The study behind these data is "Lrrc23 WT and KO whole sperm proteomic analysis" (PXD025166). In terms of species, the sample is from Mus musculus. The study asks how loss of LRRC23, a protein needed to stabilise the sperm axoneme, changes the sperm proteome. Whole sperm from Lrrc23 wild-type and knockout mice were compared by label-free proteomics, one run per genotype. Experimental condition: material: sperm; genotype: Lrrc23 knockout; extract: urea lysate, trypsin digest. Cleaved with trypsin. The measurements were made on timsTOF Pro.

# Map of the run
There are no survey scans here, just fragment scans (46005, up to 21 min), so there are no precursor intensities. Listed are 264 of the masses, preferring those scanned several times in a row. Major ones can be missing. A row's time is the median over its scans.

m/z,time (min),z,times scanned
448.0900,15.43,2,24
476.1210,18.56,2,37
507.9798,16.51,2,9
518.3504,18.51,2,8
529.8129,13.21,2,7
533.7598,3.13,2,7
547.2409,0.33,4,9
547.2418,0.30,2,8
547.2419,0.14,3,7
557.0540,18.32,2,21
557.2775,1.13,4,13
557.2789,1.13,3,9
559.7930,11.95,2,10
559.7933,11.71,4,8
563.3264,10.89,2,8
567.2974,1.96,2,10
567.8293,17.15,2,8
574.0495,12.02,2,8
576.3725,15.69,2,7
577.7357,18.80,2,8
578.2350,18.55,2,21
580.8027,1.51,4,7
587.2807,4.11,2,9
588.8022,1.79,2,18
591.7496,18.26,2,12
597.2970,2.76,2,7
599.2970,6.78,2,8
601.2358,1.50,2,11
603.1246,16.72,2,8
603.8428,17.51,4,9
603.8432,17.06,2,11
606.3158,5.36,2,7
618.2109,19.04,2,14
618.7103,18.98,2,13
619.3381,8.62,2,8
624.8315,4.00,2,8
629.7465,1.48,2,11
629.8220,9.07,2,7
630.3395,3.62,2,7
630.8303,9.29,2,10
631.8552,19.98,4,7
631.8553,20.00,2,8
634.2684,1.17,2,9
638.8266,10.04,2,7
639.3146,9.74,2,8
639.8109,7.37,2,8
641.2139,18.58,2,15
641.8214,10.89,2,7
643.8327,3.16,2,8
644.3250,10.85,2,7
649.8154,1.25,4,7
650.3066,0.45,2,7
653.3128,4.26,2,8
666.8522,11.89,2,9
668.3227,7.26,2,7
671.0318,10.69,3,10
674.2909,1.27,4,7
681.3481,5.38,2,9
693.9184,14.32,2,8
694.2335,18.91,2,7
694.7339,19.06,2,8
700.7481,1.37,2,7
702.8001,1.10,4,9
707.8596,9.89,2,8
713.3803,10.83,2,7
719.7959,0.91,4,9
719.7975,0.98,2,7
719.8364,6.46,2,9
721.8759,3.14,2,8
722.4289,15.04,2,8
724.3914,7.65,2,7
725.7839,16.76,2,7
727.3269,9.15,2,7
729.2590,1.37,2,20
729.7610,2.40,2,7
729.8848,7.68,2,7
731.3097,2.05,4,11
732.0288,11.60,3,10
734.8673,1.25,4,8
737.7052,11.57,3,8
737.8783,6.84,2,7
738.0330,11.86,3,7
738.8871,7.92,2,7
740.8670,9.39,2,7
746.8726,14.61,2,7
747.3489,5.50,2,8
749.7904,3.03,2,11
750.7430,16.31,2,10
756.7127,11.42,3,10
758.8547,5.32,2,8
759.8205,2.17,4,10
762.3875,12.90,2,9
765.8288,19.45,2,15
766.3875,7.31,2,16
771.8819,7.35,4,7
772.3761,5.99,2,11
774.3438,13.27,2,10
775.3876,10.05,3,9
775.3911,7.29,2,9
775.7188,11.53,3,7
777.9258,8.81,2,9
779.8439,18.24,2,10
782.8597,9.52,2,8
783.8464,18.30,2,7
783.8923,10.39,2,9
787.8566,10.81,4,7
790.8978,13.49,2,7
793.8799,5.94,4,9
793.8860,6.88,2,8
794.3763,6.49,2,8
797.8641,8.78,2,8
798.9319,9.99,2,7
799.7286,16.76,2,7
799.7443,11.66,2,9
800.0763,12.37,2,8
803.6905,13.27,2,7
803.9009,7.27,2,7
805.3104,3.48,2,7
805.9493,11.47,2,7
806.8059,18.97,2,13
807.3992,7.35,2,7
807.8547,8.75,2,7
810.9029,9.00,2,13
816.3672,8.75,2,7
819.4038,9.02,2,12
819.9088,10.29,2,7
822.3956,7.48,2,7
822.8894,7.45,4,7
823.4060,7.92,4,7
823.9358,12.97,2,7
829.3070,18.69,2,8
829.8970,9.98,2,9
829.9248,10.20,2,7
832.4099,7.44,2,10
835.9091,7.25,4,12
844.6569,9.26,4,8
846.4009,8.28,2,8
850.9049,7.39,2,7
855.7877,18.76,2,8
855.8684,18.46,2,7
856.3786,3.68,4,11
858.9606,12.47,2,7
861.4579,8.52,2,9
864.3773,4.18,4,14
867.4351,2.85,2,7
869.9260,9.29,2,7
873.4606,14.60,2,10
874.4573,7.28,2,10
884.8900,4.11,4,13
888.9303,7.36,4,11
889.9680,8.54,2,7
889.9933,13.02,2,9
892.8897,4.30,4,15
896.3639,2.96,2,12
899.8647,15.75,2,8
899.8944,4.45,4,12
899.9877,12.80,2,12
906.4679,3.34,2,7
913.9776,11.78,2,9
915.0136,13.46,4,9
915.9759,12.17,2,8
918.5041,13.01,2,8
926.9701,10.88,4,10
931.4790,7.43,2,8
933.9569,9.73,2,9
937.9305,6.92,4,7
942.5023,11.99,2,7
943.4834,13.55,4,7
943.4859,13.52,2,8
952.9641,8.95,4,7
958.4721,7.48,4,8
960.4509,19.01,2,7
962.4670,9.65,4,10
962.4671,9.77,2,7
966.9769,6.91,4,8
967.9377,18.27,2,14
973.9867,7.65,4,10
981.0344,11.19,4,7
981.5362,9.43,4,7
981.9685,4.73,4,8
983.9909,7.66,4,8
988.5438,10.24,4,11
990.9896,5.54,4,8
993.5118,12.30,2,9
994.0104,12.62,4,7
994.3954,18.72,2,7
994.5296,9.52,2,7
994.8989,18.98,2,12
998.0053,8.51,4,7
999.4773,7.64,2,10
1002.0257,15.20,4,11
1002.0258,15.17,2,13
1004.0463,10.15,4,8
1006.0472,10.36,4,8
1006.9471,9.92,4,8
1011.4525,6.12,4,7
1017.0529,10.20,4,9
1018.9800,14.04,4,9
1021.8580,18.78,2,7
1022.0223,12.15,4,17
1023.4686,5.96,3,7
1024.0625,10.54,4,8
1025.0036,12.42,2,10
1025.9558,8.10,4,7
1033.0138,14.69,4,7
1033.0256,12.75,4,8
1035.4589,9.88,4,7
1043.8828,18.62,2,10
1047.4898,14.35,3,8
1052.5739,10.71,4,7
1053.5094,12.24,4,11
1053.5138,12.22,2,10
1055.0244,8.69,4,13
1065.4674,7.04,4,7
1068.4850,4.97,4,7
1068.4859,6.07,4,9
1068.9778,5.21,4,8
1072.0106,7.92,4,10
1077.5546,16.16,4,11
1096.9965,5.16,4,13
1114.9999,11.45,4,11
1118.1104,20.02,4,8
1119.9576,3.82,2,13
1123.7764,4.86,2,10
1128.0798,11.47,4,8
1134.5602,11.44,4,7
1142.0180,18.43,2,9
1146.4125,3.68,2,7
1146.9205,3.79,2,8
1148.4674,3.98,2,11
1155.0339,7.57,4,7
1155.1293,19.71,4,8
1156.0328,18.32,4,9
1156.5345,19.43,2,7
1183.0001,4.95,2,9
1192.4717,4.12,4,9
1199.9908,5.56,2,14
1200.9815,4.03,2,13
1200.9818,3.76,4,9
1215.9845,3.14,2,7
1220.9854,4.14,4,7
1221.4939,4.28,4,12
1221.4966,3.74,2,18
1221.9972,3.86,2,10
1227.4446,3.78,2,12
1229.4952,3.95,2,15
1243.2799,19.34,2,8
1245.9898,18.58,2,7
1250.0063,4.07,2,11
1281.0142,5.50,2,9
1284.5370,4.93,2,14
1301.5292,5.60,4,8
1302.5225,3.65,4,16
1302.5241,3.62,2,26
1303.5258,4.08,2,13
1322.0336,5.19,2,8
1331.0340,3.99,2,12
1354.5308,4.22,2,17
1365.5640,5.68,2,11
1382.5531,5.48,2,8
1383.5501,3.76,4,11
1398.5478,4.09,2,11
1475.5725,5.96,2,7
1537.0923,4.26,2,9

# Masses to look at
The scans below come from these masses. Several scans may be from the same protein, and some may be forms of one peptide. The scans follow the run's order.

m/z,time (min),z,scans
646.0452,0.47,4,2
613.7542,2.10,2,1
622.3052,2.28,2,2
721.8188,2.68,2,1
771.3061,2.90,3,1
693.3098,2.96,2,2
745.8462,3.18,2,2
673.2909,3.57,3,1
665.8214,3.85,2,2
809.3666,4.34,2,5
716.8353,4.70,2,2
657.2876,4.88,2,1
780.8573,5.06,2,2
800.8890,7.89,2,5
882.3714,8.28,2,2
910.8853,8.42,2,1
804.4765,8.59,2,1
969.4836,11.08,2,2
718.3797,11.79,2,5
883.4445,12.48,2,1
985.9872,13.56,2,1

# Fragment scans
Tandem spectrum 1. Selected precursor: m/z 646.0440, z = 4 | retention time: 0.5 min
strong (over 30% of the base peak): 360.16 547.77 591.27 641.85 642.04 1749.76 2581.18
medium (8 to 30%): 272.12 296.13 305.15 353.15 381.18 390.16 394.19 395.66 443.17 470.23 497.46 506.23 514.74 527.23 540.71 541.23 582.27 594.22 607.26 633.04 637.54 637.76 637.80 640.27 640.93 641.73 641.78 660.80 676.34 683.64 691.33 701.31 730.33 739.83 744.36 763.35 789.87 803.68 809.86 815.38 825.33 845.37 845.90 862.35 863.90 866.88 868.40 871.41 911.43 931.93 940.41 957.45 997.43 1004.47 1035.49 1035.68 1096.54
Fragment matches: 676.34 = y6; 957.45 = y9 +SGH; 547.77 = y10++ +H; 1749.76 = y17; 931.93 = y18++ +I; 815.38 = y24+++; 591.27 = b6; 360.16 = b7++ +Q; 1004.47 = b10 +IGD; 940.41 = y9-NH3; 470.23 = y9-H2O++; 582.27 = y11-H2O++; 730.33 = y14-NH3++; 866.88 = y17-NH3++; 701.31 = b7-H2O; 871.41 = b9-H2O; 641.78 = p-NH3++++; 2581.18 = p
Candidates, best first: {"HGTTHGQIGDTTGHSHSGHGQSTQR": "90%"}

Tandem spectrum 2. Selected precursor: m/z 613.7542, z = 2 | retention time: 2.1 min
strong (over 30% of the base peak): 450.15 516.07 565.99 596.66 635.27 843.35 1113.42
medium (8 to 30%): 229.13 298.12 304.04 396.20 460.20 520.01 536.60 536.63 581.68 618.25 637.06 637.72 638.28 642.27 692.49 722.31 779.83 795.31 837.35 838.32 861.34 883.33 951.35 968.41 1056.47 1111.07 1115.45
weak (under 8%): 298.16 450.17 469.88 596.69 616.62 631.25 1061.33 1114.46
Fragment matches: 635.27 = y7; 722.31 = y8 +S; 1113.42 = y12; 618.25 = y7-NH3; 951.35 = y10-H2O; 631.25 = b7-H2O
Candidates, best first: {"LGSSC[+57.0215]SGSGDSGR": "60%", "none of these": "40%"}

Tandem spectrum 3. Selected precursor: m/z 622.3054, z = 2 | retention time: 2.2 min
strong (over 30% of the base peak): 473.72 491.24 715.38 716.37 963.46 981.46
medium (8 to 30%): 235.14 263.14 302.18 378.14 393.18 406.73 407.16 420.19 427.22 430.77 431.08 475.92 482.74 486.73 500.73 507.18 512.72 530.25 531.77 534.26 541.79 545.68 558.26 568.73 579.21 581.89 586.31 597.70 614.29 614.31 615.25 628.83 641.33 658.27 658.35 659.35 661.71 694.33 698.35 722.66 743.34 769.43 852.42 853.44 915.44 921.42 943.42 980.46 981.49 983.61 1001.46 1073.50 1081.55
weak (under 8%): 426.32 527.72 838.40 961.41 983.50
Fragment matches: 658.35 = y5; 852.42 = y6 +H[+57.0215]; 981.49 = y7 +E; 491.24 = y7++; 263.14 = b2 +YV; 500.73 = b7++; 641.33 = y5-NH3; 963.46 = y7-H2O; 482.74 = y7-NH3++; 531.77 = y8-H2O++; 235.14 = a2
Candidates, best first: {"YVEH[+57.0215]EERPK": "35%", "YVEHEE[+57.0215]RPK": "20%", "YVEHE[+57.0215]ERPK": "10%", "YVEHEERPK[+57.0215]": "5%", "none of these": "30%"}

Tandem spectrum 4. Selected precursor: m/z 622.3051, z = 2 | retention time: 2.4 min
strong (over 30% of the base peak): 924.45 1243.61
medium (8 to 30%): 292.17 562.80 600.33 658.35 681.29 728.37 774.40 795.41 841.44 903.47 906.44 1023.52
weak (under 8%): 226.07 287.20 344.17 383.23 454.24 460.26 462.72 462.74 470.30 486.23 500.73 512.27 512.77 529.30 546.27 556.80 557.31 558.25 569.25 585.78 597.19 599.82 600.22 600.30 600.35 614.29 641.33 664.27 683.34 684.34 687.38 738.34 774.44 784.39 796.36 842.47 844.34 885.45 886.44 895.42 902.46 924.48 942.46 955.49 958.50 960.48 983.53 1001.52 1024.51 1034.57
Fragment matches: 529.30 = y4; 658.35 = y5 +E; 795.41 = y6 +H; 924.45 = y7 +E; 462.72 = y7++; 1023.52 = y8 +V; 512.27 = y8++; 844.34 = b6; 500.73 = b7++ +R; 383.23 = y3-NH3; 641.33 = y5-NH3; 906.44 = y7-H2O; 292.17 = a2; 1243.61 = p; 512.77 = y8++ iso1
Candidates, best first: {"[+57.0215]-YVEHEERPK": "70%", "none of these": "30%"}

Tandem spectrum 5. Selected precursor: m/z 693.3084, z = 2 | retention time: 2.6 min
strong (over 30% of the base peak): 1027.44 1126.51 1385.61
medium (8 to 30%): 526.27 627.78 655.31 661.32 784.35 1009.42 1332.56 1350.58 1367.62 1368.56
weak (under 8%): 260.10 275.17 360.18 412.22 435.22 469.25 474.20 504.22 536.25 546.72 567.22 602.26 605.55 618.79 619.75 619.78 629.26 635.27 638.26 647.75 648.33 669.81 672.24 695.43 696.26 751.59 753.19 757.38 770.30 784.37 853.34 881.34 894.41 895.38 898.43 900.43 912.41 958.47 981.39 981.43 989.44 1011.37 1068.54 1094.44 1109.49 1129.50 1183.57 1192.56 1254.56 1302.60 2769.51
Fragment matches: 275.17 = y2 +QK; 469.25 = y4 +GH; 526.27 = y5 +G; 655.31 = y6 +E; 784.35 = y7 +E; 912.41 = y8 +Q; 1027.44 = y9 +D; 1126.51 = y10 +V; 1254.56 = y11 +Q; 627.78 = y11++; 260.10 = b2 +MQ; 474.20 = b4 +VD; 602.26 = b5 +Q; 894.41 = y8-H2O; 895.38 = y8-NH3; 1009.42 = y9-H2O; 1109.49 = y10-NH3; 618.79 = y11-H2O++
Candidates, best first: {"MQVDQEEGGHQK": "99%"}

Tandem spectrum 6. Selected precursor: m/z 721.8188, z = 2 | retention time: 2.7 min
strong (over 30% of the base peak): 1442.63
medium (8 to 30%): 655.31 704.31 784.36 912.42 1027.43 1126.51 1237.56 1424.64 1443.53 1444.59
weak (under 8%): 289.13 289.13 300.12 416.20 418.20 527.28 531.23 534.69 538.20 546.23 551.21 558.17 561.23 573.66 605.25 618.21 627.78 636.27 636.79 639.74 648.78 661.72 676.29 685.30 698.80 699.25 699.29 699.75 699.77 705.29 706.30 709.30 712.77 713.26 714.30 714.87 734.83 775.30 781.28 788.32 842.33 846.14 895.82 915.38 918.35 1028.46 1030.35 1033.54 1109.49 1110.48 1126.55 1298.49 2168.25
Compared with scan 5, the neutral mass is about 57.02 Da heavier. The peaks in common include that scan's y6, y7, y8, y9, y10 and y11++. Moved by the same mass: that scan's b4 to 531.23.
Fragment matches: 655.31 = y6; 784.36 = y7 +E; 912.42 = y8 +Q; 1027.43 = y9 +D; 1126.51 = y10 +V; 627.78 = y11++ +Q; 416.20 = b3 +[+57.0215]-MQV; 531.23 = b4 +D; 788.32 = b6 +QE; 648.78 = b11++; 1109.49 = y10-NH3; 1237.56 = y11-NH3; 289.13 = a2; 1442.63 = p
Candidates, best first: {"[+57.0215]-MQVDQEEGGHQK": "75%", "M[+57.0215]QVDQEEGGHQK": "15%"}

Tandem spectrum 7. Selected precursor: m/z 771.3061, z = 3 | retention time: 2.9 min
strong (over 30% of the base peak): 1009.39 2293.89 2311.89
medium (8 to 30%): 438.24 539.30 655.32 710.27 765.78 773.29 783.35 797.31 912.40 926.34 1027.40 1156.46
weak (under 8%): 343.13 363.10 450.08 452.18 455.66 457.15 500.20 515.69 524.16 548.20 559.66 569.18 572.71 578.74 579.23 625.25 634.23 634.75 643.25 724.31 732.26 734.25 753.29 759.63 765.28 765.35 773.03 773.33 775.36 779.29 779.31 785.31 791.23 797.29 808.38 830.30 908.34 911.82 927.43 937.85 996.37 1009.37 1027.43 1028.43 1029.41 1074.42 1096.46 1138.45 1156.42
Fragment matches: 438.24 = y4; 539.30 = y5 +T; 783.35 = y7 +ED; 912.40 = y8 +E; 1027.43 = y9 +D; 578.74 = y10++ +E; 710.27 = b5; 797.31 = b6 +S; 926.34 = b7 +E; 1027.40 = b8 +T; 1156.46 = b9 +E; 643.25 = b10++ +E; 765.28 = b12++ +DE; 937.85 = b15++ +EDT; 765.35 = y7-H2O; 634.75 = y11-NH3++; 779.29 = b6-H2O; 908.34 = b7-H2O; 1009.39 = b8-H2O; 1138.45 = b9-H2O; 634.23 = b10-H2O++; 1074.42 = b18-H2O++; 2311.89 = p; 765.78 = b12++ iso1
Candidates, best first: {"[+57.0215]-HQEEESETEEDEEDTPGHK": "55%", "H[+57.0215]QEEESETEEDEEDTPGHK": "10%", "none of these": "35%"}

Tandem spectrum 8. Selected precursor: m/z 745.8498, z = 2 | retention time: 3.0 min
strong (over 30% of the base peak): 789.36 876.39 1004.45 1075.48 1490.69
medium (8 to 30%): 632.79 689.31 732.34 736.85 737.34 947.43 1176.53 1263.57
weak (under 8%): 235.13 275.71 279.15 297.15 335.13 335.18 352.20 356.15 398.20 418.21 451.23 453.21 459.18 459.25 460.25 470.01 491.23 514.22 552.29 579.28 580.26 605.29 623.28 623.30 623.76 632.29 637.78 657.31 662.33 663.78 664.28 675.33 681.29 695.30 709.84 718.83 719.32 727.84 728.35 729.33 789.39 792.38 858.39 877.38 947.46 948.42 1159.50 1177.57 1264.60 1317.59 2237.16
Fragment matches: 675.33 = y5; 732.34 = y6 +G; 789.36 = y7 +G; 876.39 = y8 +S; 947.43 = y9 +A; 1004.45 = y10 +G; 1075.48 = y11 +A; 1176.53 = y12 +T; 1263.57 = y13 +S; 632.29 = y13++; 689.31 = y14++ +N; 657.31 = y5-H2O; 858.39 = y8-H2O; 1159.50 = y12-NH3; 580.26 = y12-NH3++; 623.28 = y13-H2O++; 297.15 = b3-H2O; 398.20 = b4-H2O; 736.85 = p-H2O++; 737.34 = p-NH3++; 1490.69 = p
Candidates, best first: {"LNSTAGASGGAYEHR": "99%"}

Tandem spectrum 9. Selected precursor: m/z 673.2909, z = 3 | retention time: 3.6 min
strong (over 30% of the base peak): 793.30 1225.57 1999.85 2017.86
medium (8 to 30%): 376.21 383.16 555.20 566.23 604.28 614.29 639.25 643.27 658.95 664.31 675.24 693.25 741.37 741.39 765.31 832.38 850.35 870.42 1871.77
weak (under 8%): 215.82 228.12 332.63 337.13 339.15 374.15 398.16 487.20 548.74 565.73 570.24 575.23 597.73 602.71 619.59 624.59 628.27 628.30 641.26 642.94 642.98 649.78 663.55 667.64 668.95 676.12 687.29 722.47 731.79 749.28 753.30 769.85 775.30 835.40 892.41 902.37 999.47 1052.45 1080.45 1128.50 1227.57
Fragment matches: 376.21 = y4; 628.30 = y6 +DH; 741.39 = y7 +I; 870.42 = y8 +E; 999.47 = y9 +E; 1128.50 = y10 +E; 1225.57 = y11 +P; 832.38 = y15++; 555.20 = b4; 793.30 = b6 +HT; 639.25 = b10++; 753.30 = b12++ +ID; 1871.77 = b16; 604.28 = y11-H2O++; 892.41 = y16-NH3++; 775.30 = b6-H2O; 565.73 = b9-H2O++; 398.16 = a3; 765.31 = a6; 2017.86 = p; 487.20 = internal-EEID
Candidates, best first: {"[+57.0215]-C[+57.0215]HAEHTPEEEIDHTGAK": "40%", "C[+57.0215]H[+57.0215]AEHTPEEEIDHTGAK": "35%", "none of these": "25%"}

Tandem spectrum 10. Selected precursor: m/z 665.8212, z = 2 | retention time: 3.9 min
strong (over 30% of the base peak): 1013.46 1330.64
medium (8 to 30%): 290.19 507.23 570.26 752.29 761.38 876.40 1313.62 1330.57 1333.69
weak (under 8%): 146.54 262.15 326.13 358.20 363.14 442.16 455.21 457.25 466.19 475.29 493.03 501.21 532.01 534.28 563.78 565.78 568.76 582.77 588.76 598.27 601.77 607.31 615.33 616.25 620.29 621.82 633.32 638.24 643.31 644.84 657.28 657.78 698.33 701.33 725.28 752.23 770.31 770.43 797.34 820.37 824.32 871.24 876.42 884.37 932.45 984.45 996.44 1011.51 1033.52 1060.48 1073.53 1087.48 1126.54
Fragment matches: 358.20 = y3 +NPK; 633.32 = y6 +TSS; 761.38 = y7 +Q; 876.40 = y8 +D; 1013.46 = y9 +H; 507.23 = y9++; 1126.54 = y10 +I; 563.78 = y10++; 570.26 = b4; 698.33 = b5 +Q; 1087.48 = b9; 996.44 = y9-NH3; 290.19 = a2; 1330.64 = p
Candidates, best first: {"[+57.0215]-FIHDQTSSNPK": "85%", "none of these": "15%"}

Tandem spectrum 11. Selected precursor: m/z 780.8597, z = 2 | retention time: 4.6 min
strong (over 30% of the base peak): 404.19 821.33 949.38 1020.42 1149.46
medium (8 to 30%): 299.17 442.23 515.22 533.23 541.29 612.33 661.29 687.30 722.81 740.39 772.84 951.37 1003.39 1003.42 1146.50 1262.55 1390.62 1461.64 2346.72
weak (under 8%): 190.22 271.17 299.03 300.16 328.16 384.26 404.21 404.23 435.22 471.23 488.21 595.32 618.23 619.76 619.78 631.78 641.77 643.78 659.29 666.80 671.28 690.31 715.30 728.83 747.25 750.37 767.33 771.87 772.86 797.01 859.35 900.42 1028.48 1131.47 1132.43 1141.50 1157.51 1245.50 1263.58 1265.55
Fragment matches: 404.19 = y3 +PC[+57.0215]K; 533.23 = y4 +E; 661.29 = y5 +Q; 821.33 = y6 +C[+57.0215]; 949.38 = y7 +Q; 1020.42 = y8 +A; 1149.46 = y9 +E; 1262.55 = y10 +L; 631.78 = y10++; 1390.62 = y11 +Q; 1461.64 = y12 +A; 299.17 = b3 +VAQ; 541.29 = b5 +LE; 612.33 = b6 +A; 740.39 = b7 +Q; 900.42 = b8 +C[+57.0215]; 1028.48 = b9 +Q; 1157.51 = b10 +E; 515.22 = y4-H2O; 1003.39 = y8-NH3; 1131.47 = y9-H2O; 1132.43 = y9-NH3; 1245.50 = y10-NH3; 687.30 = y11-NH3++; 722.81 = y12-NH3++; 595.32 = b6-NH3; 271.17 = a3; 442.23 = internal-AQLE
Candidates, best first: {"VAQLEAQC[+57.0215]QEPC[+57.0215]K": "99%"}

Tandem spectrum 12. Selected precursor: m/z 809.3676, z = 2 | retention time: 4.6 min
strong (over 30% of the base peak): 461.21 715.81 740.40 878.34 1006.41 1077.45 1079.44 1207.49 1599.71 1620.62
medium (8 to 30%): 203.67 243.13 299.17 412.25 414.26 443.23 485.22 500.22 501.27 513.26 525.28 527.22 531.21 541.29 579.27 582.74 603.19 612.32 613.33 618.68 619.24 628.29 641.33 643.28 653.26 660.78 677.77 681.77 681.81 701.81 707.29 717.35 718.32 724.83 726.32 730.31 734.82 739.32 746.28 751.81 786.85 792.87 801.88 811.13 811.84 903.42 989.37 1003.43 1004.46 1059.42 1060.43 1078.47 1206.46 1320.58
Fragment matches: 461.21 = y3 +PC[+57.0215]K[+57.0215]; 718.32 = y5 +QE; 878.34 = y6 +C[+57.0215]; 1006.41 = y7 +Q; 1077.45 = y8 +A; 1206.46 = y9 +E; 299.17 = b3 +VAQ; 412.25 = b4 +L; 541.29 = b5 +E; 740.40 = b7 +AQ; 989.37 = y7-NH3; 1059.42 = y8-H2O; 1060.43 = y8-NH3; 715.81 = y11-NH3++
Candidates, best first: {"VAQLEAQC[+57.0215]QEPC[+57.0215]K[+57.0215]": "40%", "VAQLEAQC[+57.0215]QE[+57.0215]PC[+57.0215]K": "5%", "none of these": "55%"}

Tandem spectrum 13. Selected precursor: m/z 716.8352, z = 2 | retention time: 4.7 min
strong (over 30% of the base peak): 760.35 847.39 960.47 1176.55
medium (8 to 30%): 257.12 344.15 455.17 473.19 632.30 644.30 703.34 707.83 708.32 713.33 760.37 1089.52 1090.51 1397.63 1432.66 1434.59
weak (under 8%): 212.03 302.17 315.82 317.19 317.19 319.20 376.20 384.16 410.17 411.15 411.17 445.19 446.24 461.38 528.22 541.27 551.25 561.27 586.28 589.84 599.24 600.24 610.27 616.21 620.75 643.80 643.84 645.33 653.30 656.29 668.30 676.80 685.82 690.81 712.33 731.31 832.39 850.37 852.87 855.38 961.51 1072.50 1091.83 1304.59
Fragment matches: 317.19 = y3 +AAR; 446.24 = y4 +E; 561.27 = y5 +D; 632.30 = y6 +A; 703.34 = y7 +A; 760.35 = y8 +G; 847.39 = y9 +S; 960.47 = y10 +L; 1089.52 = y11 +E; 1176.55 = y12 +S; 1304.59 = y13 +Q; 257.12 = b2 +[+57.0215]-AQ; 344.15 = b3 +S; 473.19 = b4 +E; 586.28 = b5 +L; 1072.50 = y11-NH3; 643.80 = y13-H2O++; 644.30 = y13-NH3++; 656.29 = b6-NH3; 712.33 = b7-H2O; 855.38 = b9-NH3; 707.83 = p-H2O++; 708.32 = p-NH3++; 1432.66 = p
Candidates, best first: {"[+57.0215]-AQSELSGAADEAAR": "85%", "none of these": "15%"}

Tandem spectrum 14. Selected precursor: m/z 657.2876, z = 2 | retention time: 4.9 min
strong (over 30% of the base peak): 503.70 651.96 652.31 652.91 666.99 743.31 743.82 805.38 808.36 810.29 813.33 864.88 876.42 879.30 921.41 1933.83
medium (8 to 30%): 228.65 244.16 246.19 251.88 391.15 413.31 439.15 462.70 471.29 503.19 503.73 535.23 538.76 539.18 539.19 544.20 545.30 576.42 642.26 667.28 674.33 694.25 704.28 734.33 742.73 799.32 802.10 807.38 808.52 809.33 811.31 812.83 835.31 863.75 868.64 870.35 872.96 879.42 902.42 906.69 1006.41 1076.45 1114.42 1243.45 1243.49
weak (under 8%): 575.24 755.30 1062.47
Fragment matches: 244.16 = y2 +PK; 545.30 = y5 +TEA; 674.33 = y6 +E; 805.38 = y7 +M; 876.42 = y8 +A; 1062.47 = y10 +DA; 870.35 = b8; 575.24 = b11-H2O++
Candidates, best first: {"HNDAAMETEAPK": "65%", "none of these": "35%"}

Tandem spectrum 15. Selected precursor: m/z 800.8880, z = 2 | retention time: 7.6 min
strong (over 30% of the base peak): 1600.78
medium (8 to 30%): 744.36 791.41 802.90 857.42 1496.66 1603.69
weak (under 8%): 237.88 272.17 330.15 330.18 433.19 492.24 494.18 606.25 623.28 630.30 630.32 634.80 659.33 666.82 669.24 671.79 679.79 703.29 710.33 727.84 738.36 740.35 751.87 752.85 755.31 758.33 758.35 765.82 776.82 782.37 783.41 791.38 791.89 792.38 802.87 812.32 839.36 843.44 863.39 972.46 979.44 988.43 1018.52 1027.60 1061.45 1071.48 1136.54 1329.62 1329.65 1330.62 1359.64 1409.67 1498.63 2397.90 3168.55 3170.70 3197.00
Fragment matches: 272.17 = y2 +PR; 744.36 = y6; 843.44 = y7 +V; 492.24 = b4; 758.35 = b6 +HE; 857.42 = b7 +V; 1329.62 = b11; 791.89 = p-H2O++; 792.38 = p-NH3++; 1600.78 = p; 1330.62 = b11 iso1
Candidates, best first: {"YTNLHEVPYPDPR": "40%", "none of these": "60%"}

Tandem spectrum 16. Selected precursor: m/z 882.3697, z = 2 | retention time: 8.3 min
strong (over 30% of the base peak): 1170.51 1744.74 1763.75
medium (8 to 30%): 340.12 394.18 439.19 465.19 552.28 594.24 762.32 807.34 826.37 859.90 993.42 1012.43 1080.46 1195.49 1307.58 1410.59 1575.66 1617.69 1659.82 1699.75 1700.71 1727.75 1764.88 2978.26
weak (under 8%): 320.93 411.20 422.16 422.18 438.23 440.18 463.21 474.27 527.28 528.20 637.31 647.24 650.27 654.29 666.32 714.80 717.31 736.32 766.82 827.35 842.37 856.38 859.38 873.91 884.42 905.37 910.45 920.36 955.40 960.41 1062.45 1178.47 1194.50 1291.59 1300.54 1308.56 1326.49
Fragment matches: no assignments
Candidates, best first: no reliable match

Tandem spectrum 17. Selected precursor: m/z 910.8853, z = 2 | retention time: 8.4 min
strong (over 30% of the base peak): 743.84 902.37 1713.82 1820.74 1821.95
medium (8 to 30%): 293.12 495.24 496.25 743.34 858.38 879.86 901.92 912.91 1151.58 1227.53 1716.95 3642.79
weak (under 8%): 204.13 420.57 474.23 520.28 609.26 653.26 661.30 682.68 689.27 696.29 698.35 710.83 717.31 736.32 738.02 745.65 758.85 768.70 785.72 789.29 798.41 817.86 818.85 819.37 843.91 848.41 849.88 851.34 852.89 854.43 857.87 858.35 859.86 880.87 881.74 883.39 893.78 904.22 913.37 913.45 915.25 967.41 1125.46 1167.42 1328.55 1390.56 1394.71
Fragment matches: 883.39 = y7; 1227.53 = y11; 851.34 = y15-H2O++; 902.37 = p-NH3++
Candidates, best first: {"TSFEEGTGEC[+57.0215]EVFSKN": "60%", "none of these": "40%"}

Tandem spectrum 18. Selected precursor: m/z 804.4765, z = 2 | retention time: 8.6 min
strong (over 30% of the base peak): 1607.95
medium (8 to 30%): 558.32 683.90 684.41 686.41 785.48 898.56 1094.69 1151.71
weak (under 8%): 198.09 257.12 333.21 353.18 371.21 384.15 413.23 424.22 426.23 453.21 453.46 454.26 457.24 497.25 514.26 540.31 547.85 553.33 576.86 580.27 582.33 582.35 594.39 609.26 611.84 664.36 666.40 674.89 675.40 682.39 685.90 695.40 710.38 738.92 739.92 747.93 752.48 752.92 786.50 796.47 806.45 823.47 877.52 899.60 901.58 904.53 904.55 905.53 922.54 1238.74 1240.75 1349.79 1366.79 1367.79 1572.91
Fragment matches: 823.47 = y7; 1151.71 = y10 +TKV; 558.32 = b5; 686.41 = b6 +K; 785.48 = b7 +V; 922.54 = b8 +H; 457.24 = y4-NH3; 806.45 = y7-NH3; 540.31 = b5-H2O; 904.53 = b8-H2O; 905.53 = b8-NH3; 1607.95 = p
Candidates, best first: {"SKLQTKVHVIEGLR": "90%"}

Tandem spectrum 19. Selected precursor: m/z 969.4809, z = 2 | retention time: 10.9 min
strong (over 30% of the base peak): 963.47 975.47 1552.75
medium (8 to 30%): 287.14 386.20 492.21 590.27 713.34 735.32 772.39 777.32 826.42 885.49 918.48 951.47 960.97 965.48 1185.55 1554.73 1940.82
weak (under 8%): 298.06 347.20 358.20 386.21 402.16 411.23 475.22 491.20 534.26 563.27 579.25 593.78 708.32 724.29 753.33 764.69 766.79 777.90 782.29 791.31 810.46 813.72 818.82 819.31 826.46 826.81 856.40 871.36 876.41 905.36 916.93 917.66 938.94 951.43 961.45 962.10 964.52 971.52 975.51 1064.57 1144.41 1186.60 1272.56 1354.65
Fragment matches: 347.20 = y3 +EAK; 963.47 = y8; 1354.65 = y11 +EYV; 1552.75 = y13 +PT; 826.42 = y14++ +V; 287.14 = b3 +TGQ; 386.20 = b4 +V; 713.34 = b7 +PTE; 876.41 = b8 +Y; 975.47 = b9 +V; 960.97 = p-NH3++
Candidates, best first: {"TGQVPTEYVPEVYQEAK": "90%"}

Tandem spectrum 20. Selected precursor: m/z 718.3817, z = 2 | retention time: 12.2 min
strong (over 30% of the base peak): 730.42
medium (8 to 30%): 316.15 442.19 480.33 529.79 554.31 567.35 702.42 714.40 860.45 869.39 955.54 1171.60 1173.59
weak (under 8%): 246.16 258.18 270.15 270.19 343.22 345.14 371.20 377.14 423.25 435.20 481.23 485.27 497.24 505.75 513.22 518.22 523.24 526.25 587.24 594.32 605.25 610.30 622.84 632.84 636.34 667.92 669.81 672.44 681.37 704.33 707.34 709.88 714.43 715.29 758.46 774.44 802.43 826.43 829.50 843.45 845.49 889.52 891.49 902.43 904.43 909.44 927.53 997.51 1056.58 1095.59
Fragment matches: 481.23 = y4; 869.39 = y7 +YPQ; 270.19 = b2 +LR; 480.33 = b4 +PL; 567.35 = b5 +S; 730.42 = b6 +Y; 955.54 = b8 +PQ; 1056.58 = b9 +T; 1171.60 = b10 +D; 702.42 = a6; 927.53 = a8; 316.15 = internal-TDV; 345.14 = internal-QTD; 442.19 = internal-PQTD
Candidates, best first: {"LRPLSYPQTDVF": "99%"}

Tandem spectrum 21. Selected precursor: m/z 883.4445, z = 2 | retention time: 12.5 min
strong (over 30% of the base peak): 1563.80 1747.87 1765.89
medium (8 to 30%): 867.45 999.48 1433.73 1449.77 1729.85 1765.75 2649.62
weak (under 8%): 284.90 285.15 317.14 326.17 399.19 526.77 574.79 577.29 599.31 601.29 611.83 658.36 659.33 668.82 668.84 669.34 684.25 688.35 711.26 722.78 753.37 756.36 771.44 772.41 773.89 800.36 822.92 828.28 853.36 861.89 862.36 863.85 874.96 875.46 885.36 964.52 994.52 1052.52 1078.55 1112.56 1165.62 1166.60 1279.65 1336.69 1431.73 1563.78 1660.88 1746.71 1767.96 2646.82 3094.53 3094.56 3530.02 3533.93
Fragment matches: 317.14 = y3 +NPS; 601.29 = y6 +GNI; 1052.52 = b9; 526.77 = b9++; 1165.62 = b10 +I; 611.83 = b11++ +G; 1336.69 = b12 +N; 668.84 = b12++; 1449.77 = b13 +I; 1563.80 = b14 +N; 1660.88 = b15 +P; 574.79 = b10-NH3++; 1431.73 = b13-H2O; 773.89 = b14-NH3++; 1765.89 = p; 669.34 = b12++ iso1
Candidates, best first: {"QRPGQGLEWIGNINPS": "70%", "none of these": "30%"}

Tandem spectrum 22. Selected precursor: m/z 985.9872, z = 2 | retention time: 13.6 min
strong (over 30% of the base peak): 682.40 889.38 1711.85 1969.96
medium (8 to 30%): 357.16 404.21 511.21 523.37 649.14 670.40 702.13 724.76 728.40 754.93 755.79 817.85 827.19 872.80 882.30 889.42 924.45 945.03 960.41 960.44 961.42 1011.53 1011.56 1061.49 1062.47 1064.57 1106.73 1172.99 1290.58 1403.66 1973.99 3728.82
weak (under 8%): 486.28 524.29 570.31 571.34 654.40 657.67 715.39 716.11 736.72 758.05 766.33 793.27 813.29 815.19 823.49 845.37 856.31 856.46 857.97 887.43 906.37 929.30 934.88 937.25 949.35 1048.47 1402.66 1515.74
Fragment matches: 889.38 = y8; 960.44 = y9 +A; 1061.49 = y10 +T; 1402.66 = y13 +IDL; 1515.74 = y14 +L; 1711.85 = y16 +PV; 856.46 = y16++; 357.16 = b3 +VC[+57.0215]P; 682.40 = b6 +VLI; 1011.56 = b9 +DLT; 1064.57 = b10-H2O; 654.40 = a6; 1403.66 = y13 iso1
Candidates, best first: {"VC[+57.0215]PVLIDLTAPDSNDDVK": "90%"}

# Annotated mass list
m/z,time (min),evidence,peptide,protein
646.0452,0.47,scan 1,HGTTHGQIGDTTGHSHSGHGQSTQR,"FLG2 of Homo sapiens, a contaminant"
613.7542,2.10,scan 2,LGSSC[+57.0215]SGSGDSGR (uncertain),"FLG2 of Homo sapiens, a contaminant, if the peptide is right"
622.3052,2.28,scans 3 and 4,[+57.0215]-YVEHEERPK (uncertain),"Hspa4l, if the peptide is right"
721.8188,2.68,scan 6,[+57.0215]-MQVDQEEGGHQK (site uncertain),Hspa4l
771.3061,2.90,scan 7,[+57.0215]-HQEEESETEEDEEDTPGHK (uncertain),"FLG2 of Homo sapiens, a contaminant, if the peptide is right"
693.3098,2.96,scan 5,MQVDQEEGGHQK,Hspa4l
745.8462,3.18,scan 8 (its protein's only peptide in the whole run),LNSTAGASGGAYEHR,Hnrnph1 (rests on one peptide)
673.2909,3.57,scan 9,[+57.0215]-C[+57.0215]HAEHTPEEEIDHTGAK (only a guess),"Hspa4l, if the peptide is right"
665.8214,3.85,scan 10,[+57.0215]-FIHDQTSSNPK,Slc25a1
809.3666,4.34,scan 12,VAQLEAQC[+57.0215]QEPC[+57.0215]K[+57.0215] (only a guess),"Fgg, if the peptide is right"
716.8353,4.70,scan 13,[+57.0215]-AQSELSGAADEAAR,Atp5f1d
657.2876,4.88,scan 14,HNDAAMETEAPK (uncertain),"Hspa4l, if the peptide is right"
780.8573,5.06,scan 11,VAQLEAQC[+57.0215]QEPC[+57.0215]K,Fgg
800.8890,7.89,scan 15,YTNLHEVPYPDPR (only a guess),"Hspa4l, if the peptide is right"
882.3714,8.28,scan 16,unknown,-
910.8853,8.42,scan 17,TSFEEGTGEC[+57.0215]EVFSKN (uncertain),"Hspa4l, if the peptide is right"
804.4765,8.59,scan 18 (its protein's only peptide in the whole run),SKLQTKVHVIEGLR,QM protein (O89059) (rests on one peptide)
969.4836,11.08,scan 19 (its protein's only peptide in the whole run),TGQVPTEYVPEVYQEAK,Kctd14 (rests on one peptide)
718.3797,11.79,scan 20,LRPLSYPQTDVF,Cdc42 (or a close relative)
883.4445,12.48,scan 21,QRPGQGLEWIGNINPS (uncertain),"HC protein (A0A0C6E3V3), if the peptide is right"
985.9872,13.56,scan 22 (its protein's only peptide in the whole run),VC[+57.0215]PVLIDLTAPDSNDDVK,Ppp4r1 (rests on one peptide)